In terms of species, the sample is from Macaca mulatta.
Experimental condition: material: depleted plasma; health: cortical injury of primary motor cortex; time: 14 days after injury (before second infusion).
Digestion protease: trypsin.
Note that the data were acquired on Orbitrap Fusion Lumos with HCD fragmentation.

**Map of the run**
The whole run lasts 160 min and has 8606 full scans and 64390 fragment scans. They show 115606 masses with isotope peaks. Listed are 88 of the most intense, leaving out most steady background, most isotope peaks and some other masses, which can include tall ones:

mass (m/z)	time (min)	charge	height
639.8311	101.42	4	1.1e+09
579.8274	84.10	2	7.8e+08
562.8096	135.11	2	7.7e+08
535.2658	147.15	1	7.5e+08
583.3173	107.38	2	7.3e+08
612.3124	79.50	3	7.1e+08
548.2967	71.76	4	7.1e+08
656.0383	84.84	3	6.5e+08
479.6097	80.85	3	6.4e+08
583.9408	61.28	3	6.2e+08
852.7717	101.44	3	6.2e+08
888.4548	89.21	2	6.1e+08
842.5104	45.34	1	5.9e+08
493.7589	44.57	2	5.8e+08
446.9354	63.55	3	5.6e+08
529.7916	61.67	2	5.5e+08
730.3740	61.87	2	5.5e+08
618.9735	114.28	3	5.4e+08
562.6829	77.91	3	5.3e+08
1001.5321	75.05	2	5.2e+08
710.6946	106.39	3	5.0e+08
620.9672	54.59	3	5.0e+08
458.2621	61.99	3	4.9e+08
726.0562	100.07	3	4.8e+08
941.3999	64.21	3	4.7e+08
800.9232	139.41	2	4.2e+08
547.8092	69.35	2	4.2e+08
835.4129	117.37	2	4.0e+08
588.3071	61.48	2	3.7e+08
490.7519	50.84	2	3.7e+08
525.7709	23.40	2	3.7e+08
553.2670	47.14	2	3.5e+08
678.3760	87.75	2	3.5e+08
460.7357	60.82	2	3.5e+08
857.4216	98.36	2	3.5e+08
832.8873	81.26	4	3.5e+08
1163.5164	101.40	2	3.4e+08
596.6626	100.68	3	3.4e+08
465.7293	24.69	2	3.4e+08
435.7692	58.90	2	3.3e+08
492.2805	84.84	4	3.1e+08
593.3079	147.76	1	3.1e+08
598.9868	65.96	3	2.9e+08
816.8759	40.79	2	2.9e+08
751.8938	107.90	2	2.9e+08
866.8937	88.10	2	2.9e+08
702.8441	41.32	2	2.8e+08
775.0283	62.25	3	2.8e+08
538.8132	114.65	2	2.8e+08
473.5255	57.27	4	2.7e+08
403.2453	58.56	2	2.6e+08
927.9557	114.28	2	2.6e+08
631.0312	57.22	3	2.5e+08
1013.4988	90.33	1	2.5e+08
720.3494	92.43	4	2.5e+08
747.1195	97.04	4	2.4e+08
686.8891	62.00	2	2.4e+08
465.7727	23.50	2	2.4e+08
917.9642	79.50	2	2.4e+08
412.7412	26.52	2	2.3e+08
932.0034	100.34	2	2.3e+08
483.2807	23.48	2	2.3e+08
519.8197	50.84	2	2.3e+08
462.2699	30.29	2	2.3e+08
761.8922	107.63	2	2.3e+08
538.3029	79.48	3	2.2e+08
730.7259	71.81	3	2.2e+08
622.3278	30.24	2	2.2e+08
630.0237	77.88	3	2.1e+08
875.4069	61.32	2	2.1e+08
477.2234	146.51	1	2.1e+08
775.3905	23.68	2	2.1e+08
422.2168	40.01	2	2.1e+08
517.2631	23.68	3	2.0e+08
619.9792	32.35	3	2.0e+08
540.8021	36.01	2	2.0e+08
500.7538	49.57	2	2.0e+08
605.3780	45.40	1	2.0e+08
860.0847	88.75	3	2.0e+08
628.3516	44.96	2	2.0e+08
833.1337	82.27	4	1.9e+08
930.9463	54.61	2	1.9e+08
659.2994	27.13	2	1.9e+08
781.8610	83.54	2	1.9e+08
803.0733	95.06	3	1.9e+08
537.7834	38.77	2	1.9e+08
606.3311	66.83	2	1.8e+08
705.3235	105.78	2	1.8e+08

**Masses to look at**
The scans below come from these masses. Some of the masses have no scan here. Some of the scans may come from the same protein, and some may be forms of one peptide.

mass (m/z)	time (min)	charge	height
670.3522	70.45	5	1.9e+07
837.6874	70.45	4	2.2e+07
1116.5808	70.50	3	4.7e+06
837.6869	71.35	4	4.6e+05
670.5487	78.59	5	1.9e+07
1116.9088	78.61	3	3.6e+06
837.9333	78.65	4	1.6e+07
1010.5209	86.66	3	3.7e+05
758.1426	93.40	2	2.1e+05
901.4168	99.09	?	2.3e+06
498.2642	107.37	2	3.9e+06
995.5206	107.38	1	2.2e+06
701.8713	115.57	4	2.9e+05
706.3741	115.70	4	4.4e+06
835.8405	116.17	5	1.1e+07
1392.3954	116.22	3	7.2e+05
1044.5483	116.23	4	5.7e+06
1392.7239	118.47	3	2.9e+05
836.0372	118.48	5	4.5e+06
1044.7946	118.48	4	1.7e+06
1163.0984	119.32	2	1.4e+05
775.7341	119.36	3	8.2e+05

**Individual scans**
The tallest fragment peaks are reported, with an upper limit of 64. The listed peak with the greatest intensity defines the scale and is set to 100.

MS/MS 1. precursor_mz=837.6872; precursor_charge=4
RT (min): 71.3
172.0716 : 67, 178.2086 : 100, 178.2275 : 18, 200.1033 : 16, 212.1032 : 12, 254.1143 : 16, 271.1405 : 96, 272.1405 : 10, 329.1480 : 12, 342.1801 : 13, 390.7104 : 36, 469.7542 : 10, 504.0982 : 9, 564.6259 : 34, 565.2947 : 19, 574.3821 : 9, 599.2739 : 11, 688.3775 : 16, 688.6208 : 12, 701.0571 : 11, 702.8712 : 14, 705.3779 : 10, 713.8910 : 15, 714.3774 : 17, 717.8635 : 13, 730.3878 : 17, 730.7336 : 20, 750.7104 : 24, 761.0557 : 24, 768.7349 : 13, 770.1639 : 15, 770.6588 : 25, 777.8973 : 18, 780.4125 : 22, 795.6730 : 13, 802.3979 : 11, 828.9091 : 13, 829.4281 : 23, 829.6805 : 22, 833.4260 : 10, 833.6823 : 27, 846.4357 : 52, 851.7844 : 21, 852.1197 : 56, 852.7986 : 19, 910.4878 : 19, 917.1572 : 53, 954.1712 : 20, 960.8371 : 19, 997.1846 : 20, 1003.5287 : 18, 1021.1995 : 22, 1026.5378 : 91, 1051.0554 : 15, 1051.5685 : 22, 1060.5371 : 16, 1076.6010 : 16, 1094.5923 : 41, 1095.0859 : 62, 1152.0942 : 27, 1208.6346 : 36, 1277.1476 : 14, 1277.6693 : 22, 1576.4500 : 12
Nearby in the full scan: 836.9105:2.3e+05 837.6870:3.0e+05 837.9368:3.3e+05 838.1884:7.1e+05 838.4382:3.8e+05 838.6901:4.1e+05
Leading candidate: NGVAQEPVHLDSPAIKHQFLLTGDTQGRYR - strong, 90%
From: Alpha-1-B glycoprotein (A1BG, F7FJQ0)
Identified fragments: {"780.4125": "y6", "390.7104": "y6 2+", "777.8973": "y13 2+", "846.4357": "y14 2+", "564.6259": "y14 3+", "910.4878": "y15 2+", "1051.0554": "y18 2+", "701.0571": "y18 3+", "1094.5923": "y19 2+", "1152.0942": "y20 2+", "1208.6346": "y21 2+", "1277.1476": "y22 2+", "851.7844": "y22 3+", "917.1572": "y24 3+", "1026.5378": "y27 3+", "172.0716": "b2", "271.1405": "b3", "342.1801": "b4", "599.2739": "b6", "254.1143": "b3-NH3", "833.4260": "precursor-NH3 4+", "200.1033": "AQ internal", "329.1480": "AQE internal", "833.6823": "precursor-NH3 4+ isotope", "852.1197": "y22 3+ isotope", "1095.0859": "y19 2+ isotope"}

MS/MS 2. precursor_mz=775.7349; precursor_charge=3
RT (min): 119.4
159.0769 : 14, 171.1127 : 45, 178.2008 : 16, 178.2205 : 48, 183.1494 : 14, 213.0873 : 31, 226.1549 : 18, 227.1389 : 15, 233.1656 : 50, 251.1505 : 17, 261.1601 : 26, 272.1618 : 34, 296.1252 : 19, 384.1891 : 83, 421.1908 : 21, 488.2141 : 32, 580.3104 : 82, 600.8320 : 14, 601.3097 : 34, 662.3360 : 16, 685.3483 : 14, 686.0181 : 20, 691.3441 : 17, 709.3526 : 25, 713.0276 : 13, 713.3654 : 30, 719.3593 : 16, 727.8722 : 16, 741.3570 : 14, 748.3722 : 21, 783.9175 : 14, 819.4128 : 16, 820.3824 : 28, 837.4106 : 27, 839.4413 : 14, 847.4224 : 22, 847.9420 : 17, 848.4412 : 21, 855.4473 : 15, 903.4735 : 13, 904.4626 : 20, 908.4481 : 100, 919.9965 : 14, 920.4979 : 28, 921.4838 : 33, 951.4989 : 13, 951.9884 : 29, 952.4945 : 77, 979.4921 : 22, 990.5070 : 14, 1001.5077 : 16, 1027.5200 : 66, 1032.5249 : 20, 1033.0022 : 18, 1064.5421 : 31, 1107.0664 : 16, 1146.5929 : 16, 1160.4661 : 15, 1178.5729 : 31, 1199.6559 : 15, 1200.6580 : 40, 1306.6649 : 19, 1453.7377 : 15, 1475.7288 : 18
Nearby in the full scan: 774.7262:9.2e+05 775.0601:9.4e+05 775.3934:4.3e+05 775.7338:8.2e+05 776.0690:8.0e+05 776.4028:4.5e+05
Leading candidate: LGTPDFQLFKNGVAQEPVHLD - very strong, 99%
From: Alpha-1-B glycoprotein (A1BG, F7FJQ0)
Identified fragments: {"384.1891": "y3", "580.3104": "y5", "709.3526": "y6", "837.4106": "y7", "908.4481": "y8", "1064.5421": "y10", "1178.5729": "y11", "1306.6649": "y12", "1453.7377": "y13", "783.9175": "y14 2+", "847.9420": "y15 2+", "921.4838": "y16 2+", "1027.5200": "y18 2+", "685.3483": "y18 3+", "171.1127": "b2", "272.1618": "b3", "691.3441": "y6-H2O", "819.4128": "y7-H2O", "820.3824": "y7-NH3", "839.4413": "y15-NH3 2+", "741.3570": "b7-H2O", "1001.5077": "b9-H2O", "159.0769": "GT internal", "213.0873": "PD internal", "233.1656": "LF-CO internal", "251.1505": "HL internal", "261.1601": "LF internal", "488.2141": "PDFQ internal", "748.3722": "PDFQLF internal", "848.4412": "y15 2+ isotope"}

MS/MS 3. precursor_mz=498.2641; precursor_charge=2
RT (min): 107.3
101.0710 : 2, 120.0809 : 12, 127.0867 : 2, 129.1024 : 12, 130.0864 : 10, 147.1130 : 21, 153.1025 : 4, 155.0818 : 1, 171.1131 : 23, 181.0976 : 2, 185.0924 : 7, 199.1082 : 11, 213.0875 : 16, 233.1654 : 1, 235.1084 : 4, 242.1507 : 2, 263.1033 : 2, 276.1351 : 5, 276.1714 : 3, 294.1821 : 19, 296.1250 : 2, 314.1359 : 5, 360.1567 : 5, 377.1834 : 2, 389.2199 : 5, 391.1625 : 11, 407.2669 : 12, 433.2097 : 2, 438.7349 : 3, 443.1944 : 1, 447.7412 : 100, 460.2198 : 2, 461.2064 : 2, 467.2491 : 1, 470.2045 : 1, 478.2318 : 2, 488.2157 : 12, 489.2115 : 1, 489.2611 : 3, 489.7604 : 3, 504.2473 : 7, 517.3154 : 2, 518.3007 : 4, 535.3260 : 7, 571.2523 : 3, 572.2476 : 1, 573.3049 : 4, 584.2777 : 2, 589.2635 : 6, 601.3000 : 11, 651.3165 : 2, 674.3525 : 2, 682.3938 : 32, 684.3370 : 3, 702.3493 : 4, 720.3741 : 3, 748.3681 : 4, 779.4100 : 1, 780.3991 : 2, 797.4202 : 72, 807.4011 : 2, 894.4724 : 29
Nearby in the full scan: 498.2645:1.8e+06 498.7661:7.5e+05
Leading candidate: TPDFQLFK - very strong, 99%
From: Alpha-1-B glycoprotein (A1BG, F7FJQ0)
Identified fragments: {"147.1130": "y1", "294.1821": "y2", "407.2669": "y3", "535.3260": "y4", "682.3938": "y5", "797.4202": "y6", "894.4724": "y7", "447.7412": "y7 2+", "199.1082": "b2", "314.1359": "b3", "461.2064": "b4", "589.2635": "b5", "702.3493": "b6", "129.1024": "y1-H2O", "130.0864": "y1-NH3", "276.1714": "y2-H2O", "517.3154": "y4-H2O", "518.3007": "y4-NH3", "779.4100": "y6-H2O", "780.3991": "y6-NH3", "438.7349": "y7-H2O 2+", "181.0976": "b2-H2O", "296.1250": "b3-H2O", "443.1944": "b4-H2O", "571.2523": "b5-H2O", "684.3370": "b6-H2O", "171.1131": "a2", "433.2097": "a4", "674.3525": "a6", "489.2611": "precursor-H2O 2+", "185.0924": "PD-CO internal", "213.0875": "PD internal", "235.1084": "DF-CO internal", "242.1507": "QL internal", "263.1033": "DF internal", "276.1351": "FQ internal", "360.1567": "PDF internal", "389.2199": "FQL internal", "391.1625": "DFQ internal", "488.2157": "PDFQ internal", "504.2473": "DFQL internal", "601.3000": "PDFQL internal", "748.3681": "PDFQLF internal", "101.0710": "immonium Q", "120.0809": "immonium F", "489.7604": "precursor-H2O 2+ isotope"}

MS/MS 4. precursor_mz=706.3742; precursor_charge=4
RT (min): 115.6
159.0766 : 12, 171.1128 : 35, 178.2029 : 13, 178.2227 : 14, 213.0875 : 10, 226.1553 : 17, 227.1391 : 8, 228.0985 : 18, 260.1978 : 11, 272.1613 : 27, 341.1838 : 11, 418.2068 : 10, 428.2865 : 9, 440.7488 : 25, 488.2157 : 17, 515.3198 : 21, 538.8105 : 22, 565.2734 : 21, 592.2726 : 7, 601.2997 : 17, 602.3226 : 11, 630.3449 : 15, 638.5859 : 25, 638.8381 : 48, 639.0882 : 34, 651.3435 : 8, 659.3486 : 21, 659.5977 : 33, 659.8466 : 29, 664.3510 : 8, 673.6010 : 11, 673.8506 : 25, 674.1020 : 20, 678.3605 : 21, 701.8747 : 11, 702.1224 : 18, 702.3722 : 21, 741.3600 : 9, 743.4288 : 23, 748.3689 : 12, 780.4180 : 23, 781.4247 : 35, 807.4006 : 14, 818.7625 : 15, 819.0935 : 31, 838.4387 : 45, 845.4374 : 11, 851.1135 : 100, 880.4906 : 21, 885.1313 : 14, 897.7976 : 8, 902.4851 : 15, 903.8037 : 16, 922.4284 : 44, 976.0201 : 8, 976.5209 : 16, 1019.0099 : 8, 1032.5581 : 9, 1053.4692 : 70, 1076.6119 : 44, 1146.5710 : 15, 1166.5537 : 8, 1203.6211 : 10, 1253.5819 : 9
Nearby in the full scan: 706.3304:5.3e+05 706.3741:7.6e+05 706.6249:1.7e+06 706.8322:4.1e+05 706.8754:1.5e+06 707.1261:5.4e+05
Leading candidate: LGTPDFQLFKN[+0.9840]GVAQEPVHLDSPAIK - weak, 45%; or LGTPDFQLFKNGVAQ[+0.9840]EPVHLDSPAIK - very weak, 15%
Too few site-determining ions to place the modification firmly.
From: Alpha-1-B glycoprotein (A1BG, F7FJQ0), if the peptide is right
Identified fragments, assuming the first: {"260.1978": "y2", "428.2865": "y4", "515.3198": "y5", "630.3449": "y6", "743.4288": "y7", "880.4906": "y8", "440.7488": "y8 2+", "1076.6119": "y10", "538.8105": "y10 2+", "838.4387": "y16 2+", "902.4851": "y17 2+", "976.0201": "y18 2+", "1032.5581": "y19 2+", "780.4180": "y21 3+", "818.7625": "y22 3+", "851.1135": "y23 3+", "638.5859": "y23 4+", "903.8037": "y25 3+", "171.1128": "b2", "272.1613": "b3", "741.3600": "b7-H2O", "701.8747": "precursor-H2O 4+", "702.1224": "precursor-NH3 4+", "488.2157": "PDFQ internal", "601.2997": "PDFQL internal", "748.3689": "PDFQLF internal", "638.8381": "y23 4+ isotope", "639.0882": "y23 4+ 2nd isotope", "702.3722": "precursor-NH3 4+ isotope", "819.0935": "y22 3+ isotope", "976.5209": "y18 2+ isotope"}

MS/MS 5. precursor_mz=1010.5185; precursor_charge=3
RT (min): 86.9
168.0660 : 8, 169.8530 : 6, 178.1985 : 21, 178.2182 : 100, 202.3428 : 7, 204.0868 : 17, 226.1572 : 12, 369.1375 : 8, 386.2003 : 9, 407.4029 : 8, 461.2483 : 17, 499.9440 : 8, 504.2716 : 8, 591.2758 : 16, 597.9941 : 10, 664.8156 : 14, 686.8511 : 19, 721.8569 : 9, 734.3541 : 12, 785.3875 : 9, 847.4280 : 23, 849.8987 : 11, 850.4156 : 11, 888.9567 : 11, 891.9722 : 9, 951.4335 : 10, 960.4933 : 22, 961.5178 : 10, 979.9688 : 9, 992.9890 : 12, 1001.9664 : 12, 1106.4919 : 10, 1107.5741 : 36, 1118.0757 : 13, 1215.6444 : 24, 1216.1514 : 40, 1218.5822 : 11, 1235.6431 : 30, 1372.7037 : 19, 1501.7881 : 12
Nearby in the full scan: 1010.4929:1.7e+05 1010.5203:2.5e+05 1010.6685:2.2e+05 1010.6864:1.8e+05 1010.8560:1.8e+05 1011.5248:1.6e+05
Leading candidate: N[+0.9840]GVAQEPVHLDSPAIKHQFLLTGDTQGR - weak, 40%
From: Alpha-1-B glycoprotein (A1BG, F7FJQ0), if the peptide is right
Identified fragments: {"461.2483": "y4", "734.3541": "y7", "847.4280": "y8", "960.4933": "y9", "1107.5741": "y10", "1235.6431": "y11", "1372.7037": "y12", "686.8511": "y12 2+", "1215.6444": "y22 2+", "664.8156": "b13-NH3 2+", "888.9567": "b17-H2O 2+", "1216.1514": "y22 2+ isotope"}

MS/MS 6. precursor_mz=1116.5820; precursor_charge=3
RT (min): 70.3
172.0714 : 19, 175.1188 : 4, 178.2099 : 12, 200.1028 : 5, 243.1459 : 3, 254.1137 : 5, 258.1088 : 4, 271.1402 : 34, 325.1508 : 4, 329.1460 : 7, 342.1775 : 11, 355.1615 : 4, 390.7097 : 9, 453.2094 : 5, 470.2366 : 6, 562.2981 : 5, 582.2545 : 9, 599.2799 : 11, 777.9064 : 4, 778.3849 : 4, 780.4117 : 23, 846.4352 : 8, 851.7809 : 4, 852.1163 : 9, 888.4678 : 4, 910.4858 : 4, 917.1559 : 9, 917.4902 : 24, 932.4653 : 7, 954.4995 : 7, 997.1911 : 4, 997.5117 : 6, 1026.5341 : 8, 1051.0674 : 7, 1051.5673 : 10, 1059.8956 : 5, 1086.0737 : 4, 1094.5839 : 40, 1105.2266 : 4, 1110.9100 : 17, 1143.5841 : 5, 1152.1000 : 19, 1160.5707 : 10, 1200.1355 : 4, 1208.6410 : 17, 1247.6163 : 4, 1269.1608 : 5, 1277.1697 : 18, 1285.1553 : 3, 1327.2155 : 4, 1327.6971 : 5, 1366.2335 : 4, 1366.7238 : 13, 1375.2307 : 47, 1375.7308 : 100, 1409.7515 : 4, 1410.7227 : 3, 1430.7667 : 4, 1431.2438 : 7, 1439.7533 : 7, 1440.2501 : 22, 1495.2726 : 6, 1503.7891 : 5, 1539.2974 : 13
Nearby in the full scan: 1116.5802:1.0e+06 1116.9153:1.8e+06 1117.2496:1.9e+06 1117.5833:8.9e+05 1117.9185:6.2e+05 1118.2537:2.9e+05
The same neutral mass as scan 1, at another charge. The peaks in common include that scan's y14 2+, y15 2+, y18 2+, y19 2+, y20 2+, y21 2+, y22 2+ and y27 3+.
Leading candidate: NGVAQEPVHLDSPAIKHQFLLTGDTQGRYR - very strong, 99%
From: Alpha-1-B glycoprotein (A1BG, F7FJQ0)
Identified fragments: {"175.1188": "y1", "780.4117": "y6", "390.7097": "y6 2+", "777.9064": "y13 2+", "846.4352": "y14 2+", "910.4858": "y15 2+", "1051.0674": "y18 2+", "1094.5839": "y19 2+", "1152.1000": "y20 2+", "1208.6410": "y21 2+", "1277.1697": "y22 2+", "1375.2307": "y24 2+", "1439.7533": "y25 2+", "1503.7891": "y26 2+", "1539.2974": "y27 2+", "1026.5341": "y27 3+", "172.0714": "b2", "271.1402": "b3", "342.1775": "b4", "470.2366": "b5", "599.2799": "b6", "932.4653": "b9", "1160.5707": "b11", "1086.0737": "y19-NH3 2+", "1143.5841": "y20-NH3 2+", "1200.1355": "y21-NH3 2+", "1366.2335": "y24-H2O 2+", "1366.7238": "y24-NH3 2+", "1431.2438": "y25-NH3 2+", "1495.2726": "y26-NH3 2+", "254.1137": "b3-NH3", "325.1508": "b4-NH3", "453.2094": "b5-NH3", "582.2545": "b6-NH3", "888.4678": "b17-H2O 2+", "243.1459": "a3", "1110.9100": "precursor-NH3 3+", "200.1028": "AQ internal", "258.1088": "QE internal", "329.1460": "AQE internal", "355.1615": "QEP internal", "562.2981": "PVHLD internal", "1051.5673": "y18 2+ isotope", "1375.7308": "y24 2+ isotope", "1440.2501": "y25 2+ isotope"}

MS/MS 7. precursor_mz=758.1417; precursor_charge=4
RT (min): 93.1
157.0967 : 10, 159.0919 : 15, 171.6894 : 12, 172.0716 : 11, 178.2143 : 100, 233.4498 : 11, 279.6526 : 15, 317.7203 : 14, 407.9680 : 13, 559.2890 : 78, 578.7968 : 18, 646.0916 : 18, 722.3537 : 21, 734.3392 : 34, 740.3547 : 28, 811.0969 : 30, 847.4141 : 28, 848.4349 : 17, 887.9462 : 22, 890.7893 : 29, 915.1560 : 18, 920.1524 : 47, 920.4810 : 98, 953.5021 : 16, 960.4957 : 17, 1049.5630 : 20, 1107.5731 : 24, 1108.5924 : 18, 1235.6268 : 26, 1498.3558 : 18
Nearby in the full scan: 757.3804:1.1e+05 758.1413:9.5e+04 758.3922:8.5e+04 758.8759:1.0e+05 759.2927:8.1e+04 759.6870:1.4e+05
Leading candidate: N[+0.9840]GVAQEPVHLDSPAIKHQFLLTGDTQGR - weak, 40%; or NGVAQ[+0.9840]EPVHLDSPAIKHQFLLTGDTQGR - very weak, 25%; or NGVAQEPVHLDSPAIKHQ[+0.9840]FLLTGDTQGR - very weak, 10%
Too few site-determining ions to place the modification firmly.
From: Alpha-1-B glycoprotein (A1BG, F7FJQ0), if the peptide is right
Identified fragments, assuming the first: {"734.3392": "y7", "847.4141": "y8", "960.4957": "y9", "1107.5731": "y10", "1235.6268": "y11", "920.1524": "y25 3+", "890.7893": "b25 3+", "1108.5924": "y20-H2O 2+", "920.4810": "y25 3+ isotope"}

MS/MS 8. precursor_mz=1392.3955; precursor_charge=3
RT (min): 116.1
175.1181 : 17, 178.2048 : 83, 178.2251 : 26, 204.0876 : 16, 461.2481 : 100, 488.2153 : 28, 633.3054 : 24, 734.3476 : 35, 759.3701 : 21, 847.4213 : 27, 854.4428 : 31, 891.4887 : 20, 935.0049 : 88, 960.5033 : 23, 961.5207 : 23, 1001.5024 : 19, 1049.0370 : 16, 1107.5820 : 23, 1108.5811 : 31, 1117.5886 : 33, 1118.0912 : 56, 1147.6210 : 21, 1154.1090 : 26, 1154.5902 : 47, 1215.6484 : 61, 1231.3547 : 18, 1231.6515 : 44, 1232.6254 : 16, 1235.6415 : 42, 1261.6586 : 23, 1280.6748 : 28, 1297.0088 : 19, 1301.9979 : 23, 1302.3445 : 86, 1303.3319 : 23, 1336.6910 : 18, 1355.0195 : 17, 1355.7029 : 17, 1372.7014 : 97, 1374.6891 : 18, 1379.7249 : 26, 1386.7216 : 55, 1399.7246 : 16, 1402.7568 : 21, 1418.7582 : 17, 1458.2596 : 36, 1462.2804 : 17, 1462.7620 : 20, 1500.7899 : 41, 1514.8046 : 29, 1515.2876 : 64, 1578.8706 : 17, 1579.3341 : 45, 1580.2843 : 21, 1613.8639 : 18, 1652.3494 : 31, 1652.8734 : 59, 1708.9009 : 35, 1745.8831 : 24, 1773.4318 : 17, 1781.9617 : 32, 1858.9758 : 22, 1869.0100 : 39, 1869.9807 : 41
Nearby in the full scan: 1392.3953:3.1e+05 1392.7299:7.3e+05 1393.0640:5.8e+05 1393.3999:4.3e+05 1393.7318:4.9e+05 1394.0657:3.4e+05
Leading candidate: LGTPDFQLFKNGVAQEPVHLDSPAIKHQFLLTGDTQGR - very strong, 99%
From: Alpha-1-B glycoprotein (A1BG, F7FJQ0)
Identified fragments: {"175.1181": "y1", "461.2481": "y4", "633.3054": "y6", "734.3476": "y7", "847.4213": "y8", "960.5033": "y9", "1107.5820": "y10", "1235.6415": "y11", "1372.7014": "y12", "1500.7899": "y13", "1613.8639": "y14", "1781.9617": "y16", "891.4887": "y16 2+", "1869.0100": "y17", "935.0049": "y17 2+", "1117.5886": "y20 2+", "1215.6484": "y22 2+", "1379.7249": "y25 2+", "1514.8046": "y28 2+", "1652.3494": "y30 2+", "1708.9009": "y31 2+", "759.3701": "b7", "1147.6210": "b10", "1261.6586": "b11", "1745.8831": "b16", "1154.1090": "b21 2+", "1108.5811": "y20-H2O 2+", "854.4428": "b8-H2O", "1001.5024": "b9-H2O", "1399.7246": "b13-H2O", "1462.2804": "b27-NH3 2+", "1386.7216": "precursor-NH3 3+", "488.2153": "PDFQ internal", "1118.0912": "y20 2+ isotope"}

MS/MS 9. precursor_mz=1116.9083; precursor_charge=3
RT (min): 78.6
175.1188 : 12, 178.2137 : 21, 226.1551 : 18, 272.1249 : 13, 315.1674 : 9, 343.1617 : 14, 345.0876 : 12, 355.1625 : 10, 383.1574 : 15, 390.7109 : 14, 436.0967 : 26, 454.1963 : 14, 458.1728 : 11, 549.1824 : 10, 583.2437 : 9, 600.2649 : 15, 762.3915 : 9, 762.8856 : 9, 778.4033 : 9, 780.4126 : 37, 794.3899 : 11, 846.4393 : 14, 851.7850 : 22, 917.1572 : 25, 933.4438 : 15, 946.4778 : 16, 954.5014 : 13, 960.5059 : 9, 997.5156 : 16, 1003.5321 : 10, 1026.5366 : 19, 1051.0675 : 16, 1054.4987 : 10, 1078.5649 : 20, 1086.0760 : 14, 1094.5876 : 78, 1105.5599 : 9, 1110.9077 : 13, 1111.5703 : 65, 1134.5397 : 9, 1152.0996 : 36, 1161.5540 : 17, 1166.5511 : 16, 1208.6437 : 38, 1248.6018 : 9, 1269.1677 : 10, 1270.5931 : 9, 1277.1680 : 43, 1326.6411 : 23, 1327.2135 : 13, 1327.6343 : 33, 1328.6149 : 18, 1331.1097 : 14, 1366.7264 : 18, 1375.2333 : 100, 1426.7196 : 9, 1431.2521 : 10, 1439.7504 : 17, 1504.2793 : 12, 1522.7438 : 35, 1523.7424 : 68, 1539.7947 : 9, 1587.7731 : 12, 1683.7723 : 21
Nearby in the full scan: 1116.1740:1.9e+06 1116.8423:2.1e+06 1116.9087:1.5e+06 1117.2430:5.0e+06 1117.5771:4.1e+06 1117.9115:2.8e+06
Compared with scan 6, the neutral mass is about 0.98 Da heavier. The peaks in common include that scan's y18 2+, y19 2+, y20 2+, y21 2+, y22 2+, y24 2+, y25 2+ and y27 3+. Moved by the same mass: that scan's b3 to 272.1249, b4 to 343.1617, b6 to 600.2649, b9 to 933.4438, b11 to 1161.5540.
Leading candidate: N[+0.9840]GVAQEPVHLDSPAIKHQFLLTGDTQGRYR - strong, 90%
From: Alpha-1-B glycoprotein (A1BG, F7FJQ0)
Identified fragments: {"175.1188": "y1", "780.4126": "y6", "390.7109": "y6 2+", "846.4393": "y14 2+", "1051.0675": "y18 2+", "1094.5876": "y19 2+", "1152.0996": "y20 2+", "1208.6437": "y21 2+", "1277.1680": "y22 2+", "1375.2333": "y24 2+", "1439.7504": "y25 2+", "1026.5366": "y27 3+", "1078.5649": "y29 3+", "272.1249": "b3", "343.1617": "b4", "600.2649": "b6", "933.4438": "b9", "1161.5540": "b11", "1248.6018": "b12", "762.3915": "y6-H2O", "1086.0760": "y19-NH3 2+", "1366.7264": "y24-NH3 2+", "1431.2521": "y25-NH3 2+", "454.1963": "b5-NH3", "583.2437": "b6-NH3", "1327.6343": "b13-H2O", "1328.6149": "b13-NH3", "315.1674": "a4", "1110.9077": "precursor-H2O 3+", "355.1625": "QEP internal"}

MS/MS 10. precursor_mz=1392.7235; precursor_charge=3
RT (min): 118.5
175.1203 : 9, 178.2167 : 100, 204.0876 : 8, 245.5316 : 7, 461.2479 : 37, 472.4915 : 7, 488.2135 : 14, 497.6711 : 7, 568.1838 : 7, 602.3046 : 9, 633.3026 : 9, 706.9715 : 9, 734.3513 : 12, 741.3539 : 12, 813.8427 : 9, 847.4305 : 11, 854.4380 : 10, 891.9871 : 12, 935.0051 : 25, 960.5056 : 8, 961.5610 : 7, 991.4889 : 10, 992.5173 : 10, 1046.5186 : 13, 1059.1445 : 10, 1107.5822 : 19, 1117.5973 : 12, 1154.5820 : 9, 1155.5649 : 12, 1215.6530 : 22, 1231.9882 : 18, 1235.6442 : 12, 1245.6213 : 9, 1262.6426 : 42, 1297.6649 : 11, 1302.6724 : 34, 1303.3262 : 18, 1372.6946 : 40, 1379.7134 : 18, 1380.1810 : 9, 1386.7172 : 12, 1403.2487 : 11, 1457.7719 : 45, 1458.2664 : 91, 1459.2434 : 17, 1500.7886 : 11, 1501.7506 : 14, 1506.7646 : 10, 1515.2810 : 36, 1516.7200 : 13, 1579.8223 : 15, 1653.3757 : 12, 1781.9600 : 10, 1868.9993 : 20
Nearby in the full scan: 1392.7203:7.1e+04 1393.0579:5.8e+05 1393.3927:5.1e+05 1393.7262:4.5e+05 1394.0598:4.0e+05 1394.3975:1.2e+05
Relative to scan 8, the neutral mass is about 0.98 Da heavier. Shared peaks include that scan's y12, y13, y16, y17, y17 2+, y20 2+, y22 2+ and y25 2+. Shifted by that mass, divided by the ion's charge: that scan's b11 to 1262.6426, b21 2+ to 1154.5820, y28 2+ to 1515.2810.
Leading candidate: LGTPDFQLFKN[+0.9840]GVAQEPVHLDSPAIKHQFLLTGDTQGR - strong, 90%
From: Alpha-1-B glycoprotein (A1BG, F7FJQ0)
Identified fragments: {"175.1203": "y1", "461.2479": "y4", "633.3026": "y6", "734.3513": "y7", "847.4305": "y8", "960.5056": "y9", "1107.5822": "y10", "1235.6442": "y11", "1372.6946": "y12", "1500.7886": "y13", "1781.9600": "y16", "1868.9993": "y17", "935.0051": "y17 2+", "992.5173": "y18 2+", "1117.5973": "y20 2+", "1215.6530": "y22 2+", "1379.7134": "y25 2+", "1457.7719": "y27 2+", "1515.2810": "y28 2+", "1262.6426": "b11", "1154.5820": "b21 2+", "1506.7646": "y28-NH3 2+", "741.3539": "b7-H2O", "854.4380": "b8-H2O", "1245.6213": "b11-NH3", "1386.7172": "precursor-H2O 3+", "488.2135": "PDFQ internal", "1458.2664": "y27 2+ isotope"}

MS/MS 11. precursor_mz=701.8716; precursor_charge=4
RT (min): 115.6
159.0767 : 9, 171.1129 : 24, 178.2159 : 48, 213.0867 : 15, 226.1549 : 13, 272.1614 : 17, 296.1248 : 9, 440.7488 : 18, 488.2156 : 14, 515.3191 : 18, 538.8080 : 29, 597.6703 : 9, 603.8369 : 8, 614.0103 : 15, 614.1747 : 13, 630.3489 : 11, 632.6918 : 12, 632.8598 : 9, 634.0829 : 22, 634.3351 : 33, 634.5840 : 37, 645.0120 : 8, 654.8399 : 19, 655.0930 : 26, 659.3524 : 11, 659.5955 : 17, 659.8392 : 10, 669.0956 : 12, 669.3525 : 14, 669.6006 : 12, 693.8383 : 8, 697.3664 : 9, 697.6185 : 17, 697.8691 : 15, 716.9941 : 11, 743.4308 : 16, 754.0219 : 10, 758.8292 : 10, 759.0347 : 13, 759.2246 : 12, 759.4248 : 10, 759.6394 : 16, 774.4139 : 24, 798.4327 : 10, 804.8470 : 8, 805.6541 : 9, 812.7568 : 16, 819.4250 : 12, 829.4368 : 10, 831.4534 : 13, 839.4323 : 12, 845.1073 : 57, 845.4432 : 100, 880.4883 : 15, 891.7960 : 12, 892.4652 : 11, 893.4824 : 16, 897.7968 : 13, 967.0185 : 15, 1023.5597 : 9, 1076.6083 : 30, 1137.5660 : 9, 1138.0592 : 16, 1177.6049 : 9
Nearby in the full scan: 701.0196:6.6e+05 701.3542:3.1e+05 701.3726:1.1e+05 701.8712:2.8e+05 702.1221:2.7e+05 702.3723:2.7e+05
Relative to scan 2, this peptide measures about 479.27 Da heavier. Shared peaks include that scan's b2 and b3. Moved by the same mass, divided by the ion's charge: scan 2's y14 2+ to 1023.5597 (y19 2+ here), y18 3+ to 845.1073 (y23 3+ here).
Leading candidate: LGTPDFQLFKNGVAQ[-17.0265]EPVHLDSPAIK - weak, 55%; or LGTPDFQLFKN[-17.0265]GVAQEPVHLDSPAIK - very weak, 15%
Too few site-determining ions to place the modification firmly.
From: Alpha-1-B glycoprotein (A1BG, F7FJQ0), if the peptide is right
Identified fragments, assuming the first: {"515.3191": "y5", "630.3489": "y6", "743.4308": "y7", "880.4883": "y8", "440.7488": "y8 2+", "1076.6083": "y10", "538.8080": "y10 2+", "829.4368": "y16 2+", "893.4824": "y17 2+", "967.0185": "y18 2+", "645.0120": "y18 3+", "1023.5597": "y19 2+", "774.4139": "y21 3+", "812.7568": "y22 3+", "845.1073": "y23 3+", "634.0829": "y23 4+", "897.7968": "y25 3+", "171.1129": "b2", "272.1614": "b3", "659.8392": "b12 2+", "697.3664": "precursor-H2O 4+", "697.6185": "precursor-NH3 4+", "488.2156": "PDFQ internal", "634.3351": "y23 4+ isotope", "634.5840": "y23 4+ 2nd isotope", "697.8691": "precursor-NH3 4+ isotope", "845.4432": "y23 3+ isotope"}

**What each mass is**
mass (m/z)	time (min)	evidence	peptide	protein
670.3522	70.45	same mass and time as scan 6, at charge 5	NGVAQEPVHLDSPAIKHQFLLTGDTQGRYR	A1BG
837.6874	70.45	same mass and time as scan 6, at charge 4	NGVAQEPVHLDSPAIKHQFLLTGDTQGRYR	A1BG
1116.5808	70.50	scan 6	NGVAQEPVHLDSPAIKHQFLLTGDTQGRYR	A1BG
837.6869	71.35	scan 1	NGVAQEPVHLDSPAIKHQFLLTGDTQGRYR	A1BG
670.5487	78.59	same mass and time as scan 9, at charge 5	N[+0.9840]GVAQEPVHLDSPAIKHQFLLTGDTQGRYR	A1BG
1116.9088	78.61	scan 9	N[+0.9840]GVAQEPVHLDSPAIKHQFLLTGDTQGRYR	A1BG
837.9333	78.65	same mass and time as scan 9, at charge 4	N[+0.9840]GVAQEPVHLDSPAIKHQFLLTGDTQGRYR	A1BG
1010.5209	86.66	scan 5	N[+0.9840]GVAQEPVHLDSPAIKHQFLLTGDTQGR (only a guess)	A1BG, if the peptide is right
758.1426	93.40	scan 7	N[+0.9840]GVAQEPVHLDSPAIKHQFLLTGDTQGR (only a guess)	A1BG, if the peptide is right
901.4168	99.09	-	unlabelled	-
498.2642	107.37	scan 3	TPDFQLFK	A1BG
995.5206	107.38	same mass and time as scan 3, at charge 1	TPDFQLFK	A1BG
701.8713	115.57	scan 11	LGTPDFQLFKNGVAQ[-17.0265]EPVHLDSPAIK (uncertain)	A1BG, if the peptide is right
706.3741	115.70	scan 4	LGTPDFQLFKN[+0.9840]GVAQEPVHLDSPAIK (only a guess)	A1BG, if the peptide is right
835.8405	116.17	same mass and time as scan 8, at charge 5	LGTPDFQLFKNGVAQEPVHLDSPAIKHQFLLTGDTQGR	A1BG
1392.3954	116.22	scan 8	LGTPDFQLFKNGVAQEPVHLDSPAIKHQFLLTGDTQGR	A1BG
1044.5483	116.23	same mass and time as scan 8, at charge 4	LGTPDFQLFKNGVAQEPVHLDSPAIKHQFLLTGDTQGR	A1BG
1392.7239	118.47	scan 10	LGTPDFQLFKN[+0.9840]GVAQEPVHLDSPAIKHQFLLTGDTQGR	A1BG
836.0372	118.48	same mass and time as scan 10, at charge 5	LGTPDFQLFKN[+0.9840]GVAQEPVHLDSPAIKHQFLLTGDTQGR	A1BG
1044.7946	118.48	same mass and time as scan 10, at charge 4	LGTPDFQLFKN[+0.9840]GVAQEPVHLDSPAIKHQFLLTGDTQGR	A1BG
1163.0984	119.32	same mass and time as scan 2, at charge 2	LGTPDFQLFKNGVAQEPVHLD	A1BG
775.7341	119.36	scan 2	LGTPDFQLFKNGVAQEPVHLD	A1BG

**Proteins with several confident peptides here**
- Scans 1, 2, 3, 6, 8, 9 and 10: 4 peptides of Alpha-1-B glycoprotein (A1BG, F7FJQ0). These scans cover residues 101-140 of its 549 residues. Scans 4, 5, 7 and 11 may belong here too.